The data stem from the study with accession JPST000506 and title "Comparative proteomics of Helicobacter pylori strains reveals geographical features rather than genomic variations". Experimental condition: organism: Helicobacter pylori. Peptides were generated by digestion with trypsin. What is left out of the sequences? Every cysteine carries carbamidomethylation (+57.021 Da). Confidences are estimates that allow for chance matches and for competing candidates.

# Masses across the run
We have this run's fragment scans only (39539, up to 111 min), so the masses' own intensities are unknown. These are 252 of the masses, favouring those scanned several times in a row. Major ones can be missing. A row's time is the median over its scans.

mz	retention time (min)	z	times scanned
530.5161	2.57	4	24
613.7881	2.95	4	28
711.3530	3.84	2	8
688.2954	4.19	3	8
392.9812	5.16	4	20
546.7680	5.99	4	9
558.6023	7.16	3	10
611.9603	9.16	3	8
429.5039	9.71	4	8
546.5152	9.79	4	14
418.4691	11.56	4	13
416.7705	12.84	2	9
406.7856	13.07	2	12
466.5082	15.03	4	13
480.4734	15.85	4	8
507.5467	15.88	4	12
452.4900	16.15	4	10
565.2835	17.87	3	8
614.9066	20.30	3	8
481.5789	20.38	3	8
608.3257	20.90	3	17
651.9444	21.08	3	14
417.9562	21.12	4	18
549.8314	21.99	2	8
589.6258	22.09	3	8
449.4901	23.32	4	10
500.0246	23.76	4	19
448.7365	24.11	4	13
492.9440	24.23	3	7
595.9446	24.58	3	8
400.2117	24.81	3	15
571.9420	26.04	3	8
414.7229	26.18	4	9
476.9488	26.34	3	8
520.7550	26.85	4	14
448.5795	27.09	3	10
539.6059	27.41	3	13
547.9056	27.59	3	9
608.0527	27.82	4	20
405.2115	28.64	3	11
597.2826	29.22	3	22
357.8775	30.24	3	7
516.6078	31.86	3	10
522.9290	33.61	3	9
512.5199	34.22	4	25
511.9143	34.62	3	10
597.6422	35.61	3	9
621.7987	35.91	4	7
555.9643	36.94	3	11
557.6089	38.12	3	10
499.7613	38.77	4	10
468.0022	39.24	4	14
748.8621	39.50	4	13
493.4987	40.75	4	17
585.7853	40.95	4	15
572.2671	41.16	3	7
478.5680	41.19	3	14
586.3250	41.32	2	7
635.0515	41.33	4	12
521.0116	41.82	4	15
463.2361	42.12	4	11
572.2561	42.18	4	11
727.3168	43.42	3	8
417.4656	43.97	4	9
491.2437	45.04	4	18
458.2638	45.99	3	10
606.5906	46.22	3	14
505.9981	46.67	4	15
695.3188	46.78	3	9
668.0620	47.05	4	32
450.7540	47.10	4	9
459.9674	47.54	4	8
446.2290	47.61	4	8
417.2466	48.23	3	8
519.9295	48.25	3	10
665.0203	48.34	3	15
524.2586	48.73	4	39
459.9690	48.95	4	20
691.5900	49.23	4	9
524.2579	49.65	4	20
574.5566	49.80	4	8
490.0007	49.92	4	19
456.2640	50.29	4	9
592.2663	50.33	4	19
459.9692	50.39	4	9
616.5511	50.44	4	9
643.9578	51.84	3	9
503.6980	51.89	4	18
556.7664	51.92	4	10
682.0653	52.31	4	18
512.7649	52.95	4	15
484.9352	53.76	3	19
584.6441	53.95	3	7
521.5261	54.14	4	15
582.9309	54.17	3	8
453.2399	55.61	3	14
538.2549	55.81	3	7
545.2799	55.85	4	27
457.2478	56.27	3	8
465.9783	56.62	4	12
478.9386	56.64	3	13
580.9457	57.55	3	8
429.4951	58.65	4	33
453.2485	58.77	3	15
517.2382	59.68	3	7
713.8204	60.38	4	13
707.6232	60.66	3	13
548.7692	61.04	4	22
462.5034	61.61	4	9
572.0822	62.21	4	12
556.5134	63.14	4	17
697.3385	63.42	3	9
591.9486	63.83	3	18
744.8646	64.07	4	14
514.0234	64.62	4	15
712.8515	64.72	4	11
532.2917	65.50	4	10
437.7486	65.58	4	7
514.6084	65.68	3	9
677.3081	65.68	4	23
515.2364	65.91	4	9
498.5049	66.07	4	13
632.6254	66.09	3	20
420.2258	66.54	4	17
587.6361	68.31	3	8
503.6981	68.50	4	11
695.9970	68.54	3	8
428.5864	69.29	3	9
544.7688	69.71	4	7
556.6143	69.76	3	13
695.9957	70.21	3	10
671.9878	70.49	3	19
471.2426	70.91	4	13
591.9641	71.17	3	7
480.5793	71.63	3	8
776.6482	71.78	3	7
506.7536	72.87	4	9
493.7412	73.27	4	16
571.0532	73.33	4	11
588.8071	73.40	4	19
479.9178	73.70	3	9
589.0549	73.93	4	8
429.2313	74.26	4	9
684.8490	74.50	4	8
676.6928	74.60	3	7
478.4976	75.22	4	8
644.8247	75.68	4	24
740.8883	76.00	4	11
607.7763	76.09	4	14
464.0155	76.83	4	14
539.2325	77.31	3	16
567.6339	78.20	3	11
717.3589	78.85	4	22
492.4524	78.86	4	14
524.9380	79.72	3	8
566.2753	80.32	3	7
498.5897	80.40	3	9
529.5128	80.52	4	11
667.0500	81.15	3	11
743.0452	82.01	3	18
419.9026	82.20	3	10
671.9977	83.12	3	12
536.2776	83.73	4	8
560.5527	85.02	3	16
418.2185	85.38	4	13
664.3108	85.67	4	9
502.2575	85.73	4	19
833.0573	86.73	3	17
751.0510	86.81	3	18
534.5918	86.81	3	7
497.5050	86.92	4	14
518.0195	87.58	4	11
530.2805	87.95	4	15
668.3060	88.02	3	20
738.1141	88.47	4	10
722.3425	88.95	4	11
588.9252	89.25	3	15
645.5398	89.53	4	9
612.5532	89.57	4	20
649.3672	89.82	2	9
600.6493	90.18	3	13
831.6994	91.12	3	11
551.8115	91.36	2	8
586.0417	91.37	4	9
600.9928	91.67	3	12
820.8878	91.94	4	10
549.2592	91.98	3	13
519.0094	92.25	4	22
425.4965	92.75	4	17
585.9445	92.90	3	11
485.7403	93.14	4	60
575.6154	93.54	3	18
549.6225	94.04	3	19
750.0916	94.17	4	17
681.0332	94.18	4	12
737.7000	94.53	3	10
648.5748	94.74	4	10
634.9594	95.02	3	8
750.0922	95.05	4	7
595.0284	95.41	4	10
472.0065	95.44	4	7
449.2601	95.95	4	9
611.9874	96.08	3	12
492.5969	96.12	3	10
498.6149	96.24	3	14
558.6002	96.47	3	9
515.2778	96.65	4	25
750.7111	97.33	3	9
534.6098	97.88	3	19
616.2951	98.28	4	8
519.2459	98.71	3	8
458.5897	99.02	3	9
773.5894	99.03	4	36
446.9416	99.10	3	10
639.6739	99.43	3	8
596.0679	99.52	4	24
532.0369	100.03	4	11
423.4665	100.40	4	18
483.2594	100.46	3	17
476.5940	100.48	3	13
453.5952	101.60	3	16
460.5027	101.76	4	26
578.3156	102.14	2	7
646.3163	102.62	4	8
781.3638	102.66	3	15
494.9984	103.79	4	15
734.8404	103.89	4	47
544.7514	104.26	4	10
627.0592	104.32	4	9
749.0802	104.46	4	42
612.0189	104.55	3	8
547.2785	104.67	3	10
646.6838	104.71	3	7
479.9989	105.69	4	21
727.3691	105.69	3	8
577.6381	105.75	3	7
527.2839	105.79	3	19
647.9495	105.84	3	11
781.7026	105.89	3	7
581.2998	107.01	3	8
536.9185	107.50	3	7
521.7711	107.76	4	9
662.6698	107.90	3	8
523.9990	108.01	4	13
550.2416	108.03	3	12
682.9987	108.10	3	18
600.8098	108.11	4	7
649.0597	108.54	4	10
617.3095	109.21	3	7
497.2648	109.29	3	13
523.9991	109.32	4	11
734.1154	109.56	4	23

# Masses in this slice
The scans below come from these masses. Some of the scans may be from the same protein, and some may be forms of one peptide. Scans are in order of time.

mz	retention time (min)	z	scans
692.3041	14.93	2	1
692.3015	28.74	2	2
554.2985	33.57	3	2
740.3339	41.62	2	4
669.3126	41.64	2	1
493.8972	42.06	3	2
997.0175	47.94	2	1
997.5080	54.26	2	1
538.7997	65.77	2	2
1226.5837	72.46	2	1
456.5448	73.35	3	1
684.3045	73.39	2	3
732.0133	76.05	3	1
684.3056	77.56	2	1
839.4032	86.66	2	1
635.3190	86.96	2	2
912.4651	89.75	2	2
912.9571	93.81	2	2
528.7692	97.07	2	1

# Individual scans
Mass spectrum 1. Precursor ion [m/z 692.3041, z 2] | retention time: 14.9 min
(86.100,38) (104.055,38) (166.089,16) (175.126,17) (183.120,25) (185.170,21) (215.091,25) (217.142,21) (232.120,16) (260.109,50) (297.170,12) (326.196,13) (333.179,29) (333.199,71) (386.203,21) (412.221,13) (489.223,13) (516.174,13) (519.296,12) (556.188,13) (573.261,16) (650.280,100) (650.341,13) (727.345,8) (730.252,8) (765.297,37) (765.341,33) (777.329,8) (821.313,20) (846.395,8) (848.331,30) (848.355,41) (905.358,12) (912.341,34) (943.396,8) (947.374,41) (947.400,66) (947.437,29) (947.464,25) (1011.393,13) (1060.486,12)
Likeliest peptide: GAMIVM[+15.9949]DMADSAR
Match probability: 0.99
Labelled peaks:
104.055 → imm(M)
175.126 → y(1)+
232.120 → a(3)+
260.109 → b(3)+
333.179 → y(3)+
650.280 → y(6)+
765.341 → y(7)+
848.355 → y(8)-CH4SO+
912.341 → y(8)+
947.400 → y(9)-CH4SO+
1011.393 → y(9)+
1060.486 → y(10)-CH4SO+

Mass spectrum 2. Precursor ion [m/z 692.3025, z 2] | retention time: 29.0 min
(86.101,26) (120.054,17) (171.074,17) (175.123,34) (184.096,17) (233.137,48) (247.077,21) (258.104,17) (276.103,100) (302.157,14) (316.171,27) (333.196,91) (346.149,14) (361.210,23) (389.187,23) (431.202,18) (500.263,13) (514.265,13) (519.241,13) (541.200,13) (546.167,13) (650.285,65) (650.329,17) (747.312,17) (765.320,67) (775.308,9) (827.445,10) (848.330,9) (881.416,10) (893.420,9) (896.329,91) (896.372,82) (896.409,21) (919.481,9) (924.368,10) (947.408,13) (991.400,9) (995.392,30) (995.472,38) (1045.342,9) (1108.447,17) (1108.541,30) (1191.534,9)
Likeliest peptide: GAM[+15.9949]IVMDMADSAR
Match probability: 0.99
Labelled peaks:
175.123 → y(1)+
247.077 → int. MD
276.103 → b(3)+
316.171 → y(3)-NH3+
333.196 → y(3)+
346.149 → int. VMD
389.187 → b(4)+
431.202 → y(4)-NH3+
519.241 → y(5)+
650.285 → y(6)+
747.312 → y(7)-H2O+
765.320 → y(7)+
896.372 → y(8)+
995.392 → y(9)+
1108.541 → y(10)+
1191.534 → b(12)-H2O+

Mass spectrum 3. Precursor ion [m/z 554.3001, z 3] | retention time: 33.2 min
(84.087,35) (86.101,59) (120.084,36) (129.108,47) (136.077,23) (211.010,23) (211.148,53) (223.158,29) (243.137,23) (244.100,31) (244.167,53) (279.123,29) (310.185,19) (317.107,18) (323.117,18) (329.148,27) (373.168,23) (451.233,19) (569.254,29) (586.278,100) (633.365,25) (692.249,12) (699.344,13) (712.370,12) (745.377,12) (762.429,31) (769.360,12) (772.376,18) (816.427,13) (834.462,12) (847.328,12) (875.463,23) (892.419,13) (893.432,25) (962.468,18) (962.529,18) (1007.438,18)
Likeliest peptide: KEDNVISLENFKPK
Match probability: 0.90
Labelled peaks:
244.100 → b(4)++
244.167 → y(2)+
329.148 → int. DNV
373.168 → b(3)+
569.254 → b(5)-NH3+
586.278 → b(5)+
633.365 → y(5)+
699.344 → b(6)+
745.377 → y(6)-NH3+
762.429 → y(6)+
769.360 → b(7)-NH3+
875.463 → y(7)+
962.529 → y(8)+

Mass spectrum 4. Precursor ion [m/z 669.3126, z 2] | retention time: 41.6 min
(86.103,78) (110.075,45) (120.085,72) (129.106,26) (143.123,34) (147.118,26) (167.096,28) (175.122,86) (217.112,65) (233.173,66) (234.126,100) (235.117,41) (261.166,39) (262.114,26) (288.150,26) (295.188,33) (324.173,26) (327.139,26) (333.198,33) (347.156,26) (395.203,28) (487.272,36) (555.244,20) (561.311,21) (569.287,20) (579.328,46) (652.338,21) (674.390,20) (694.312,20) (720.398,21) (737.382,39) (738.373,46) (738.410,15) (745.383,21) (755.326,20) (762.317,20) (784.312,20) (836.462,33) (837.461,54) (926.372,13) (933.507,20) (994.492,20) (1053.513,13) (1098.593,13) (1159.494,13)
Likeliest peptide: no confident match

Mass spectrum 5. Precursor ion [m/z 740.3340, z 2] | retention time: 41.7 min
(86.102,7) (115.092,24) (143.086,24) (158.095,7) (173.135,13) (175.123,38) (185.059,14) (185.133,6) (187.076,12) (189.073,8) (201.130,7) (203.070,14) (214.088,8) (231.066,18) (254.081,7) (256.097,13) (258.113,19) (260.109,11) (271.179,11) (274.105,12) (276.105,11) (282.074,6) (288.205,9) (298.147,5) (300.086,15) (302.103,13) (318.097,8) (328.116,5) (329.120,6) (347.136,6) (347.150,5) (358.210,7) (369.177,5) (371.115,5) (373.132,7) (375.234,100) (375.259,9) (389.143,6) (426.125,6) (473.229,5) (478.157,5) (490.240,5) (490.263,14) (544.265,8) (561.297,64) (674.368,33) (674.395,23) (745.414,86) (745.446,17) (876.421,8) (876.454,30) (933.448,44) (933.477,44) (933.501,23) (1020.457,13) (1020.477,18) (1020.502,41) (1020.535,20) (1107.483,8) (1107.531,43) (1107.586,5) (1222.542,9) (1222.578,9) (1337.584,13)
Likeliest peptide: AADDSSGMAIADSLR
Match probability: 0.99
Labelled peaks:
143.086 → b(2)+
158.095 → y(1)-NH3+
175.123 → y(1)+
256.097 → int. ADS-H2O
258.113 → b(3)+
260.109 → int. GMA
271.179 → y(2)-NH3+
274.105 → int. ADS
276.105 → int. SGM
288.205 → y(2)+
300.086 → int. DDS-H2O
318.097 → int. DDS
347.136 → int. SGMA
358.210 → y(3)-NH3+
373.132 → b(4)+
375.234 → y(3)+
473.229 → y(4)-NH3+
490.263 → y(4)+
544.265 → y(5)-NH3+
561.297 → y(5)+
674.395 → y(6)+
745.414 → y(7)+
876.454 → y(8)+
933.477 → y(9)+
1020.502 → y(10)+
1107.531 → y(11)+
1222.578 → y(12)+
1337.584 → y(13)+

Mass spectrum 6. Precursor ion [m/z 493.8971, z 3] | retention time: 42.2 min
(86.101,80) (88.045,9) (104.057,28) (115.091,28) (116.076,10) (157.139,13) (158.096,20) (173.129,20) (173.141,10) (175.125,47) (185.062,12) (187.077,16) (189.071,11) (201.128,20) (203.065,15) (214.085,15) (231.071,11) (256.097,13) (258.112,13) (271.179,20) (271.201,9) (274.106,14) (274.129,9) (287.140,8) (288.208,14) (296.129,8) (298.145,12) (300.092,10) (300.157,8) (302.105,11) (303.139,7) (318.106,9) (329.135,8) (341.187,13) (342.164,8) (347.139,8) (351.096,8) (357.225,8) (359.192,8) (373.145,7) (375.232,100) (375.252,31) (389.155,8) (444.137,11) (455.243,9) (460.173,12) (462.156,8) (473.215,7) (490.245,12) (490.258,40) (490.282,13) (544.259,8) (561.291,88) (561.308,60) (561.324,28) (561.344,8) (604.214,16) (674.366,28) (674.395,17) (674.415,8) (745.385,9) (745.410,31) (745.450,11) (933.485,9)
The same neutral mass as scan 5, in a different charge state and at about the same time. The peaks in common include scan 5's y(1)+, y(2)+, y(3)+, y(4)+, y(5)+, y(6)+, y(7)+ and y(9)+.
Likeliest peptide: AADDSSGMAIADSLR
Match probability: 0.99
Labelled peaks:
104.057 → imm(M)
115.091 → a(2)+
158.096 → y(1)-NH3+
173.129 → int. SL-CO
175.125 → y(1)+
189.071 → int. GM
201.128 → int. SL
203.065 → int. DS
256.097 → int. ADS-H2O
258.112 → b(3)+
271.179 → y(2)-NH3+
274.106 → int. ADS
288.208 → y(2)+
300.157 → int. IAD
302.105 → int. ADD
347.139 → int. SGMA
357.225 → y(3)-H2O+
373.145 → b(4)+
375.232 → y(3)+
460.173 → b(5)+
490.258 → y(4)+
544.259 → y(5)-NH3+
561.291 → y(5)+
604.214 → b(7)+
674.395 → y(6)+
745.410 → y(7)+
933.485 → y(9)+

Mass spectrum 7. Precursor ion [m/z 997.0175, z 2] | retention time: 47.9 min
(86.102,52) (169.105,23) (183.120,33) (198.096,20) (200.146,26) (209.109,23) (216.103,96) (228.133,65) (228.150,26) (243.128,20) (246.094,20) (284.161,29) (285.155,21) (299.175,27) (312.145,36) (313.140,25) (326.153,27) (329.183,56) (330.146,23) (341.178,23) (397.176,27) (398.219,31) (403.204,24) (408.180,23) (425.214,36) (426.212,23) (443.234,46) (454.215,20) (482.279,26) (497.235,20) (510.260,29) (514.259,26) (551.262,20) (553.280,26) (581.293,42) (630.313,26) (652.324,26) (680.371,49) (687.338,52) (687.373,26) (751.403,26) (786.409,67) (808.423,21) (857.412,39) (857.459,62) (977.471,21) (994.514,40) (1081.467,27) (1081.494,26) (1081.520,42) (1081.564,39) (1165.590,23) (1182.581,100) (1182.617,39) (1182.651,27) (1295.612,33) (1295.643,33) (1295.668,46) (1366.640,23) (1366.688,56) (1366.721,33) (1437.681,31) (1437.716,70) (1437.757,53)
Likeliest peptide: INTNIAALTSHAVGVQNNR
Match probability: 0.99
Labelled peaks:
200.146 → a(2)+
228.133 → b(2)+
285.155 → int. GVQ
299.175 → int. NIA
312.145 → b(3)-NH3+
329.183 → b(3)+
330.146 → int. NTN
397.176 → int. TSHA
403.204 → y(3)+
425.214 → b(4)-H2O+
426.212 → b(4)-NH3+
443.234 → b(4)+
630.313 → y(5)+
680.371 → b(7)-H2O+
687.338 → y(6)+
786.409 → y(7)+
857.459 → y(8)+
977.471 → y(9)-NH3+
994.514 → y(9)+
1081.564 → y(10)+
1165.590 → y(11)-NH3+
1182.581 → y(11)+
1295.668 → y(12)+
1366.721 → y(13)+
1437.757 → y(14)+

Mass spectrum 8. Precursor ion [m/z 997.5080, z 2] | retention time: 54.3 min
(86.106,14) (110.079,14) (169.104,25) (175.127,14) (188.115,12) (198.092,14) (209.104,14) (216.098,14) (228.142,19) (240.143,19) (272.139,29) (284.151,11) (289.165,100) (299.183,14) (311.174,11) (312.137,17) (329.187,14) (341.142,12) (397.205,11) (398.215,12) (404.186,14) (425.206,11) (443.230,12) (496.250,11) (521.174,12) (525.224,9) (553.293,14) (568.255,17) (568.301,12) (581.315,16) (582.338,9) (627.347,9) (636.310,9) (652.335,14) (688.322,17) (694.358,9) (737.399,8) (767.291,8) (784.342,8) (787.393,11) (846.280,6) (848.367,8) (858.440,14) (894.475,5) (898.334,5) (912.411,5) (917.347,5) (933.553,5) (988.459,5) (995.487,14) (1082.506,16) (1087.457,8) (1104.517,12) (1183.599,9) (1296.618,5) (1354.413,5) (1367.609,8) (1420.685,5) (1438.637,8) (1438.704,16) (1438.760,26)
Relative to scan 7, the neutral mass is about 0.98 Da heavier. Recurring here: scan 7's b(3)+ and b(4)+. Shifted by that mass: that scan's y(3)+ to 404.186, y(6)+ to 688.322, y(7)+ to 787.393, y(8)+ to 858.440, y(9)+ to 995.487.
Likeliest peptide: INTNIAALTSHAVGVQN[+0.9840]NR
Match probability: 0.95
Labelled peaks:
209.104 → int. HA
216.098 → int. NT
228.142 → b(2)+
272.139 → y(2)-NH3+
289.165 → y(2)+
311.174 → b(3)-H2O+
329.187 → b(3)+
404.186 → y(3)+
425.206 → b(4)-H2O+
443.230 → b(4)+
627.347 → b(6)+
688.322 → y(6)+
787.393 → y(7)+
858.440 → y(8)+
894.475 → b(9)-H2O+
995.487 → y(9)+
1082.506 → y(10)+
1183.599 → y(11)+
1296.618 → y(12)+
1420.685 → y(14)-H2O+
1438.760 → y(14)+

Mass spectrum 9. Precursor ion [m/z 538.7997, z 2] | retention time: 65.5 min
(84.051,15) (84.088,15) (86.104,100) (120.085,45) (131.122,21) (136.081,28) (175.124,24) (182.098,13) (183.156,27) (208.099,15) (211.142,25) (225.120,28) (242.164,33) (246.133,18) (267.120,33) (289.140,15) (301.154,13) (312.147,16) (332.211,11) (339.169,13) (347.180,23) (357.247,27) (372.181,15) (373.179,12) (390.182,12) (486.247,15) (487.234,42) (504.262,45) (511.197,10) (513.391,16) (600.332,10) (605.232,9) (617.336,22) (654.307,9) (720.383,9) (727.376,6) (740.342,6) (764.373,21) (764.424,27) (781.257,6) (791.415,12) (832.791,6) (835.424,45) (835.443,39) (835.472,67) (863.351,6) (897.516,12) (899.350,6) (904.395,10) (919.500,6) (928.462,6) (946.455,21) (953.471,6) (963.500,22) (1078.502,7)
Likeliest peptide: IQAFLPTMR
Match probability: 0.99
Labelled peaks:
175.124 → y(1)+
225.120 → b(2)-NH3+
289.140 → y(2)-NH3+
390.182 → y(3)-NH3+
486.247 → y(4)-H2O+
487.234 → y(4)-NH3+
504.262 → y(4)+
600.332 → y(5)-NH3+
617.336 → y(5)+
764.424 → y(6)+
835.443 → y(7)+
946.455 → y(8)-NH3+
963.500 → y(8)+

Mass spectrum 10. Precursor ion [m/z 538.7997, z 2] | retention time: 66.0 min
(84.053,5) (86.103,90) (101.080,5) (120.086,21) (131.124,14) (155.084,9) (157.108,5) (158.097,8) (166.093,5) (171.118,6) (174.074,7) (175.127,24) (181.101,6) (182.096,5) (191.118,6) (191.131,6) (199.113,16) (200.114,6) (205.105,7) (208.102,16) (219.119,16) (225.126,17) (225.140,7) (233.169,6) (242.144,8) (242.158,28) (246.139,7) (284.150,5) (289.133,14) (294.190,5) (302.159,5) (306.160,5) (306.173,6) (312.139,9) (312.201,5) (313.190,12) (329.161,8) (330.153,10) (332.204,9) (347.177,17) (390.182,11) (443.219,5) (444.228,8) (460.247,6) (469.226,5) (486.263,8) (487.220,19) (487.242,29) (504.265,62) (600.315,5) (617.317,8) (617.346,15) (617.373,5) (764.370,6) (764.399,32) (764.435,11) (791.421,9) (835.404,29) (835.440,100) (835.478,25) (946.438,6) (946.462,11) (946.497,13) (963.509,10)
The same precursor as scan 9. The peaks in common include that scan's y(4)+, y(5)+, y(7)+ and y(8)+.
Likeliest peptide: IQAFLPTMR
Match probability: 0.99
Labelled peaks:
157.108 → y(1)-H2O+
158.097 → y(1)-NH3+
225.126 → b(2)-NH3+
242.144 → b(2)+
289.133 → y(2)-NH3+
306.160 → y(2)+
312.139 → int. PTM-H2O
313.190 → b(3)+
330.153 → int. PTM
347.177 → int. QAF
390.182 → y(3)-NH3+
443.219 → b(4)-NH3+
460.247 → b(4)+
486.263 → y(4)-H2O+
487.242 → y(4)-NH3+
504.265 → y(4)+
600.315 → y(5)-NH3+
617.346 → y(5)+
764.399 → y(6)+
835.440 → y(7)+
946.497 → y(8)-NH3+
963.509 → y(8)+

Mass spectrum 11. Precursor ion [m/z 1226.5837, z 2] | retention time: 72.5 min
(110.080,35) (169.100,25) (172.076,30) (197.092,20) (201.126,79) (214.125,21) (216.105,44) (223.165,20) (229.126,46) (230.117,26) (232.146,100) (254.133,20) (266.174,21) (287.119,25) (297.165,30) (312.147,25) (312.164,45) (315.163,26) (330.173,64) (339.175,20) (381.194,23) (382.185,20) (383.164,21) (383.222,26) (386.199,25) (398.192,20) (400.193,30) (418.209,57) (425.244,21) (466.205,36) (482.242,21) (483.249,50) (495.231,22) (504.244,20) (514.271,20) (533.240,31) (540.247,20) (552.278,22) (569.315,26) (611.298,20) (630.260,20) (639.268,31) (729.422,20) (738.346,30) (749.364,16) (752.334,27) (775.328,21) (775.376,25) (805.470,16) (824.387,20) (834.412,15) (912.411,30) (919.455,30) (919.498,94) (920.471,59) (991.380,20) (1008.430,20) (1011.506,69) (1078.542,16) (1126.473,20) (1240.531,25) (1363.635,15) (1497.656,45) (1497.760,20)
Likeliest peptide: DLTINGVEIGTVNDVHKNDADGR
Match probability: 0.90
Labelled peaks:
201.126 → a(2)+
229.126 → b(2)+
232.146 → y(2)+
312.147 → b(3)-H2O+
330.173 → b(3)+
400.193 → y(4)-H2O+
418.209 → y(4)+
425.244 → b(4)-H2O+
466.205 → int. NDVH
495.231 → int. HKND
533.240 → y(5)+
540.247 → b(5)-NH3+
630.260 → y(6)-NH3+
749.364 → y(14)++
775.376 → y(7)+
824.387 → b(8)-H2O+
912.411 → y(8)+
1011.506 → y(9)+
1240.531 → y(11)+
1497.656 → y(14)+

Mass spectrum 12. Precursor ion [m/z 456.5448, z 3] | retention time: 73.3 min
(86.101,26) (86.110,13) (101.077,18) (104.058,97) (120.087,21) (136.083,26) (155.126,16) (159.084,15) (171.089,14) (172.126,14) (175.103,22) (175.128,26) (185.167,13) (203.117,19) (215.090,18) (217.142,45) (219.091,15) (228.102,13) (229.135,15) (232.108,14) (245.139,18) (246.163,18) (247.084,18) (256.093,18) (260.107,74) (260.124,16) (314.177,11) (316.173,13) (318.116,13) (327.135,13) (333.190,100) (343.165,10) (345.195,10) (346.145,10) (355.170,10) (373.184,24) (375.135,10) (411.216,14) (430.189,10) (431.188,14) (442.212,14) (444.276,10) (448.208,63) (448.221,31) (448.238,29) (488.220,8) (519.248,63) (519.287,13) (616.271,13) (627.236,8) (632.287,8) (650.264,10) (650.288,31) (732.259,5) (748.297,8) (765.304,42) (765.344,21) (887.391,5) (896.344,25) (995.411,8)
Relative to scan 2, the neutral mass is about 15.98 Da lighter. The peaks in common include scan 2's y(3)+, y(5)+, y(6)+, y(7)+ and y(9)+.
Likeliest peptide: GAMIVMDMADSAR
Match probability: 0.99
Labelled peaks:
229.135 → y(2)-NH3+
232.108 → a(3)+
246.163 → y(2)+
260.107 → b(3)+
260.124 → y(5)++
316.173 → y(3)-NH3+
333.190 → y(3)+
345.195 → a(4)+
346.145 → int. VMD
355.170 → b(4)-H2O+
373.184 → b(4)+
430.189 → y(4)-H2O+
431.188 → y(4)-NH3+
448.221 → y(4)+
519.248 → y(5)+
632.287 → y(6)-H2O+
650.288 → y(6)+
748.297 → y(7)-NH3+
765.304 → y(7)+
896.344 → y(8)+
995.411 → y(9)+

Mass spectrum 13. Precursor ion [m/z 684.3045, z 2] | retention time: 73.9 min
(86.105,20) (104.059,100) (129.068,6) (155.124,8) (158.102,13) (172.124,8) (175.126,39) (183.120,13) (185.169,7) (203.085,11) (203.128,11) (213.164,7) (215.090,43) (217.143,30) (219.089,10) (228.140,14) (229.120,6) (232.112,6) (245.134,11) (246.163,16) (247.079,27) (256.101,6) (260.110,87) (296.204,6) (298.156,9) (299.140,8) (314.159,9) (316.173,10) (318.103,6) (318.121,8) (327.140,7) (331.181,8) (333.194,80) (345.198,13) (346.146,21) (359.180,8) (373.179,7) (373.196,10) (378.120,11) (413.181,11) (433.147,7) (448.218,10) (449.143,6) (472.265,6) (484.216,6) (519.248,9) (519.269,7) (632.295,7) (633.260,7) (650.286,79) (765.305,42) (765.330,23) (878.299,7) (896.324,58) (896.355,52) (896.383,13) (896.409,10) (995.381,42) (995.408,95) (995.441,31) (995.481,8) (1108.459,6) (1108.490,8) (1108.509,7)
Same neutral mass as scan 12, at another charge. Shared peaks include that scan's b(3)+, y(2)+, y(3)+, y(4)+, y(5)+, y(6)+ and y(8)+.
Likeliest peptide: GAMIVMDMADSAR
Match probability: 0.99
Labelled peaks:
129.068 → b(2)+
175.126 → y(1)+
232.112 → a(3)+
246.163 → y(2)+
260.110 → b(3)+
316.173 → y(3)-NH3+
318.121 → int. DMA
333.194 → y(3)+
345.198 → a(4)+
346.146 → int. VMD
373.196 → b(4)+
378.120 → int. MDM
433.147 → int. DMAD
448.218 → y(4)+
472.265 → b(5)+
519.248 → y(5)+
632.295 → y(6)-H2O+
633.260 → y(6)-NH3+
650.286 → y(6)+
765.330 → y(7)+
896.355 → y(8)+
995.441 → y(9)+
1108.509 → y(10)+

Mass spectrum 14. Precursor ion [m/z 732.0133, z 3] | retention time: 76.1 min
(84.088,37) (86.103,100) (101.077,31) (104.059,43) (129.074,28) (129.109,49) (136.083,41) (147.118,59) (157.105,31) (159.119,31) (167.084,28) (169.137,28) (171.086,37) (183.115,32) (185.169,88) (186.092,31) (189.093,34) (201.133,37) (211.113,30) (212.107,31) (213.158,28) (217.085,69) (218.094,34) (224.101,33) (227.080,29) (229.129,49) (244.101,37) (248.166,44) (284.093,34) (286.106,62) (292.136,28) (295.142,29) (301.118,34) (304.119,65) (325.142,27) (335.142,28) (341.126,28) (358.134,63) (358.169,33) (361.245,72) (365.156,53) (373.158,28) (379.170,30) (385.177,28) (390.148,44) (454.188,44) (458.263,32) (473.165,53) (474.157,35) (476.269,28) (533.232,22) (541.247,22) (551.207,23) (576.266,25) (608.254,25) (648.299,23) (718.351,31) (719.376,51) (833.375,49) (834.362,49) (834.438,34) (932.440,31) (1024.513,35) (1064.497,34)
Likeliest peptide: unassigned

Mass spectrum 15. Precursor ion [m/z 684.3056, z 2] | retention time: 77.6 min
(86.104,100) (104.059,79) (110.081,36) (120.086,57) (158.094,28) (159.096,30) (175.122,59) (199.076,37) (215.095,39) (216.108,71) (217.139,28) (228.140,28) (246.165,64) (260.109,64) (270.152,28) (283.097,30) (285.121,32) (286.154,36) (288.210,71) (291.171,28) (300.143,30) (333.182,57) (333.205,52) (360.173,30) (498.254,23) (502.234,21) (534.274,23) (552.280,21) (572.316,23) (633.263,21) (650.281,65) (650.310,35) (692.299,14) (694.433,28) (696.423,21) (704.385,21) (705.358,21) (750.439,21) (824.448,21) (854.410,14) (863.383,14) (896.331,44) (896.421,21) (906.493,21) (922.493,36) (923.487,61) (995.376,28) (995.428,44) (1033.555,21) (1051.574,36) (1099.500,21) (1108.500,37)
The same precursor as scan 13, but 4 min later. Recurring here: that scan's b(3)+, y(1)+, y(2)+, y(6)+, y(9)+ and y(10)+.
Likeliest peptide: GAMIVMDMADSAR
Match probability: 0.99
Labelled peaks:
158.094 → y(1)-NH3+
175.122 → y(1)+
228.140 → y(2)-H2O+
246.165 → y(2)+
260.109 → b(3)+
333.182 → y(3)+
502.234 → y(5)-NH3+
633.263 → y(6)-NH3+
650.281 → y(6)+
896.331 → y(8)+
995.428 → y(9)+
1108.500 → y(10)+

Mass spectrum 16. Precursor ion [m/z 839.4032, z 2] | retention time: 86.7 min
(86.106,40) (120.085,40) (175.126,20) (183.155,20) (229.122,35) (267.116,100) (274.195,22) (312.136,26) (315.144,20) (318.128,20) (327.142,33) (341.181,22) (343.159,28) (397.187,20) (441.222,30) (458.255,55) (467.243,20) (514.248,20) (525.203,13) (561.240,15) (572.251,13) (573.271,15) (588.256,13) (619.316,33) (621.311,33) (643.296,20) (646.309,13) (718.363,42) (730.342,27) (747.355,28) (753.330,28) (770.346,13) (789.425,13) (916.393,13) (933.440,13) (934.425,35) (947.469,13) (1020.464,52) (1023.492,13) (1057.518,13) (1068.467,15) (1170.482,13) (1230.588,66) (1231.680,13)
Likeliest peptide: unknown

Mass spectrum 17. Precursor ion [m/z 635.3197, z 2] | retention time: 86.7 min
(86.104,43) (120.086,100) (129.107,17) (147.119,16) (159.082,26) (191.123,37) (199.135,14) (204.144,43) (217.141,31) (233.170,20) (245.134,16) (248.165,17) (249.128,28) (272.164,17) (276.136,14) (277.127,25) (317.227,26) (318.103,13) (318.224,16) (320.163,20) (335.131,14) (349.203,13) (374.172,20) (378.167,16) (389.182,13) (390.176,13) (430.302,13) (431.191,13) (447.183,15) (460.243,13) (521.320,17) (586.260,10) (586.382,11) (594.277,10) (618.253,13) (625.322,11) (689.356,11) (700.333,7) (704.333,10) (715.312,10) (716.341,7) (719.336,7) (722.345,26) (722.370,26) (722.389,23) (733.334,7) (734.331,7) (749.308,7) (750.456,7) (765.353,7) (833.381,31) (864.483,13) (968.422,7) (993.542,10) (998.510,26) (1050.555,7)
Likeliest peptide: SALFEPFETTK
Match probability: 0.99
Labelled peaks:
129.107 → y(1)-H2O+
147.119 → y(1)+
159.082 → b(2)+
248.165 → y(2)+
272.164 → b(3)+
349.203 → y(3)+
460.243 → y(4)-H2O+
625.322 → y(5)+
722.370 → y(6)+
833.381 → y(7)-H2O+
998.510 → y(8)+

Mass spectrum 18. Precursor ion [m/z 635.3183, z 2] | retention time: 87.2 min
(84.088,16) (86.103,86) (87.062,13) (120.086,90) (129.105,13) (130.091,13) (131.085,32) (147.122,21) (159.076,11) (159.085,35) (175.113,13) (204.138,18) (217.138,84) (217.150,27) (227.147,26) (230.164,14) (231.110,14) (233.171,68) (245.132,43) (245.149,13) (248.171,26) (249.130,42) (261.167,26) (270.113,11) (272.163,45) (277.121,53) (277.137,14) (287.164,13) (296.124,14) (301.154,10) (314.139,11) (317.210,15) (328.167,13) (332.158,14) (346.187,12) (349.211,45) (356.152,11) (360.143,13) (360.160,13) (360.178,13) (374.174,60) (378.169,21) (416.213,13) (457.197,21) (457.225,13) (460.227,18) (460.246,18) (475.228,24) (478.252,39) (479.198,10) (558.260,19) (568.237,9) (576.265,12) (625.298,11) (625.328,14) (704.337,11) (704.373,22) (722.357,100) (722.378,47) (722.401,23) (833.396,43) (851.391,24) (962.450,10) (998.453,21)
Same precursor as scan 17. Shared peaks include scan 17's b(3)+, y(2)+, y(3)+, y(5)+ and y(6)+.
Likeliest peptide: SALFEPFETTK
Match probability: 0.99
Labelled peaks:
129.105 → y(1)-H2O+
130.091 → y(1)-NH3+
131.085 → a(2)+
159.076 → b(2)+
248.171 → y(2)+
272.163 → b(3)+
349.211 → y(3)+
360.160 → int. FET-H2O
374.174 → int. FEP
378.169 → int. FET
460.246 → y(4)-H2O+
475.228 → int. PFET
478.252 → y(4)+
576.265 → int. PFETT
625.328 → y(5)+
704.373 → y(6)-H2O+
722.378 → y(6)+
833.396 → y(7)-H2O+
851.391 → y(7)+
998.453 → y(8)+

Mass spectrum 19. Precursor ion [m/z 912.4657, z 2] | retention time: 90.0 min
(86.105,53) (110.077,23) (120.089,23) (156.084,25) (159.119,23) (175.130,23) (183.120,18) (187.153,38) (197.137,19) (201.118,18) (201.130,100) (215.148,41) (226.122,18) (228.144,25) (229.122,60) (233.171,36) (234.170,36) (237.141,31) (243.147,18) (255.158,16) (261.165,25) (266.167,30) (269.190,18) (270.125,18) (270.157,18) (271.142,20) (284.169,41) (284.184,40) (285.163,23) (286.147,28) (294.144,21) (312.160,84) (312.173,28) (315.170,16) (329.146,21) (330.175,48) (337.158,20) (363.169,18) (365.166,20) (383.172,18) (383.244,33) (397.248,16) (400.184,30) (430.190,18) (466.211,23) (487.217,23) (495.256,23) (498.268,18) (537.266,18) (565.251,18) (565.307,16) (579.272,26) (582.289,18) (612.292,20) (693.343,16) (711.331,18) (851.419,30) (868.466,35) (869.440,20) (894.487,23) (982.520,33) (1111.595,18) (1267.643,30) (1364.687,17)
Relative to scan 11, the neutral mass is about 628.24 Da lighter. Shared peaks include scan 11's b(2)+ and b(3)+. Moved by the same mass: that scan's y(8)+ to 284.169 (y(2)+ here), y(11)+ to 612.292 (y(5)+ here), y(14)+ to 869.440 (y(8)+ here).
Likeliest peptide: DLTINGVEIGTVNDVHK
Match probability: 0.99
Labelled peaks:
201.118 → a(2)+
229.122 → b(2)+
271.142 → int. NGV
284.169 → y(2)+
312.160 → b(3)-H2O+
315.170 → int. TVN
329.146 → int. VND
330.175 → b(3)+
383.244 → y(3)+
400.184 → int. NGVE
430.190 → int. TVND
498.268 → y(4)+
612.292 → y(5)+
693.343 → y(6)-H2O+
851.419 → y(8)-H2O+
869.440 → y(8)+
982.520 → y(9)+
1111.595 → y(10)+
1267.643 → y(12)+
1364.687 → y(13)-NH3+

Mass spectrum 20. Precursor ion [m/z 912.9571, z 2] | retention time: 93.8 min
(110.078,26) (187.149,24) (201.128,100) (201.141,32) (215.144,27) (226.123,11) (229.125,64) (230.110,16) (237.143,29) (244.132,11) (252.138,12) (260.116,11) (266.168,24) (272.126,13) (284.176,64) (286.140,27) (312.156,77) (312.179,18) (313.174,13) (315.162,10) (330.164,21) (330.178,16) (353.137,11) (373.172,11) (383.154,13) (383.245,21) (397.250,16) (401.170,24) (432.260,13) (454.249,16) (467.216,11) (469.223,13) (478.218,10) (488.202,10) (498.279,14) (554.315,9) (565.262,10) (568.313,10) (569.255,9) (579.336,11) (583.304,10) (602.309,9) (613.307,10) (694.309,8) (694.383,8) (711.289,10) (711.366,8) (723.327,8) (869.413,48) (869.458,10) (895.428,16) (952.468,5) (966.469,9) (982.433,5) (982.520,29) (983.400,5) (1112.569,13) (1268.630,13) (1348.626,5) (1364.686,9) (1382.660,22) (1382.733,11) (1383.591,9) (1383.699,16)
Relative to scan 19, the neutral mass is about 0.98 Da heavier. Shared peaks include that scan's b(2)+, y(2)+, y(3)+, y(4)+, y(8)+ and y(9)+.
Likeliest peptide: DLTIN[+0.9840]GVEIGTVNDVHK
Match probability: 0.55
Also possible: DLTINGVEIGTVN[+0.9840]DVHK (0.25)
Too few site-determining ions to place the modification firmly.
Labelled peaks, taking the likeliest candidate:
201.128 → a(2)+
229.125 → b(2)+
266.168 → y(2)-H2O+
272.126 → int. N[+0.9840]GV
284.176 → y(2)+
286.140 → int. IN[+0.9840]G
312.156 → b(3)-H2O+
330.164 → b(3)+
383.245 → y(3)+
401.170 → int. N[+0.9840]GVE
498.279 → y(4)+
694.383 → y(6)-NH3+
711.366 → y(6)+
869.458 → y(8)+
982.520 → y(9)+
1364.686 → y(13)-H2O+
1382.660 → y(13)+

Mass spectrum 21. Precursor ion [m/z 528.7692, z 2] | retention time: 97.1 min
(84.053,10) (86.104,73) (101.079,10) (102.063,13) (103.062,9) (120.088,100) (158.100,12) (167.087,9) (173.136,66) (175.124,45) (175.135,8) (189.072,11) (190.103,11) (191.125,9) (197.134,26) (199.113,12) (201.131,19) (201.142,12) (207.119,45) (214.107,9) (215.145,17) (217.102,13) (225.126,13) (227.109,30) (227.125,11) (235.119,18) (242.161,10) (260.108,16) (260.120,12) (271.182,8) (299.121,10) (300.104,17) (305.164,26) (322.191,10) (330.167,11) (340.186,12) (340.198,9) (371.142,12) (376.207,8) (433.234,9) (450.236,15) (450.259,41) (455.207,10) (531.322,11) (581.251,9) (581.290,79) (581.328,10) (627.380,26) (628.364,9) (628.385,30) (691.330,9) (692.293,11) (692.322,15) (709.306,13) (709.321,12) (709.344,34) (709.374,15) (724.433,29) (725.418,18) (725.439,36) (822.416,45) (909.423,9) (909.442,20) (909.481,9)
Likeliest peptide: FSLQMGAFR
Match probability: 0.99
Labelled peaks:
175.124 → y(1)+
207.119 → a(2)+
217.102 → b(2)-H2O+
260.108 → int. MGA
305.164 → y(2)-NH3+
322.191 → y(2)+
376.207 → y(3)-NH3+
433.234 → y(4)-NH3+
450.236 → y(4)+
581.290 → y(5)+
692.322 → y(6)-NH3+
709.344 → y(6)+
822.416 → y(7)+
909.442 → y(8)+

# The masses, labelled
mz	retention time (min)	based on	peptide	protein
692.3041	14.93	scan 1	GAMIVM[+15.9949]DMADSAR	flaB
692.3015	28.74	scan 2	GAM[+15.9949]IVMDMADSAR	flaB
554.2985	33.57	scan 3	KEDNVISLENFKPK	flgS
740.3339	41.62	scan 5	AADDSSGMAIADSLR	flaB
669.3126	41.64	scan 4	no label	-
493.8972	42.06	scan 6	AADDSSGMAIADSLR	flaB
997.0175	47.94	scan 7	INTNIAALTSHAVGVQNNR	flaB
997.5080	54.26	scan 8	INTNIAALTSHAVGVQN[+0.9840]NR	flaB
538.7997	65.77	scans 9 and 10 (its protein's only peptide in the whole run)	IQAFLPTMR	Ribose 5-phosphate isomerase B (A0A4Y4X191) (rests on one peptide)
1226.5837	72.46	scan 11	DLTINGVEIGTVNDVHKNDADGR	a variant or close relative of flaB
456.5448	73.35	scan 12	GAMIVMDMADSAR	flaB
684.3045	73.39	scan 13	GAMIVMDMADSAR	flaB
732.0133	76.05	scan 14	no label	-
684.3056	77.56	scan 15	GAMIVMDMADSAR	flaB
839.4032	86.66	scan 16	no label	-
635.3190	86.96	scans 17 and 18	SALFEPFETTK	flgS
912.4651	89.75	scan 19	DLTINGVEIGTVNDVHK	a variant or close relative of flaB
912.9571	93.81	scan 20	DLTIN[+0.9840]GVEIGTVNDVHK (uncertain)	a variant or close relative of flaB, if the peptide is right
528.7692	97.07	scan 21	FSLQMGAFR	rlpA

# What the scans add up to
- Scans 1, 2, 5, 6, 7, 8, 11, 12, 13, 15 and 19: 5 peptides of Flagellin B (flaB, Q9ZMV8) or of its close relatives. Scan 20 may belong here too.
- Scans 3, 17 and 18: 2 peptides of Sensor histidine kinase FlgS (flgS, O25026). These scans cover residues 32-45 and 331-341 of its 381 residues.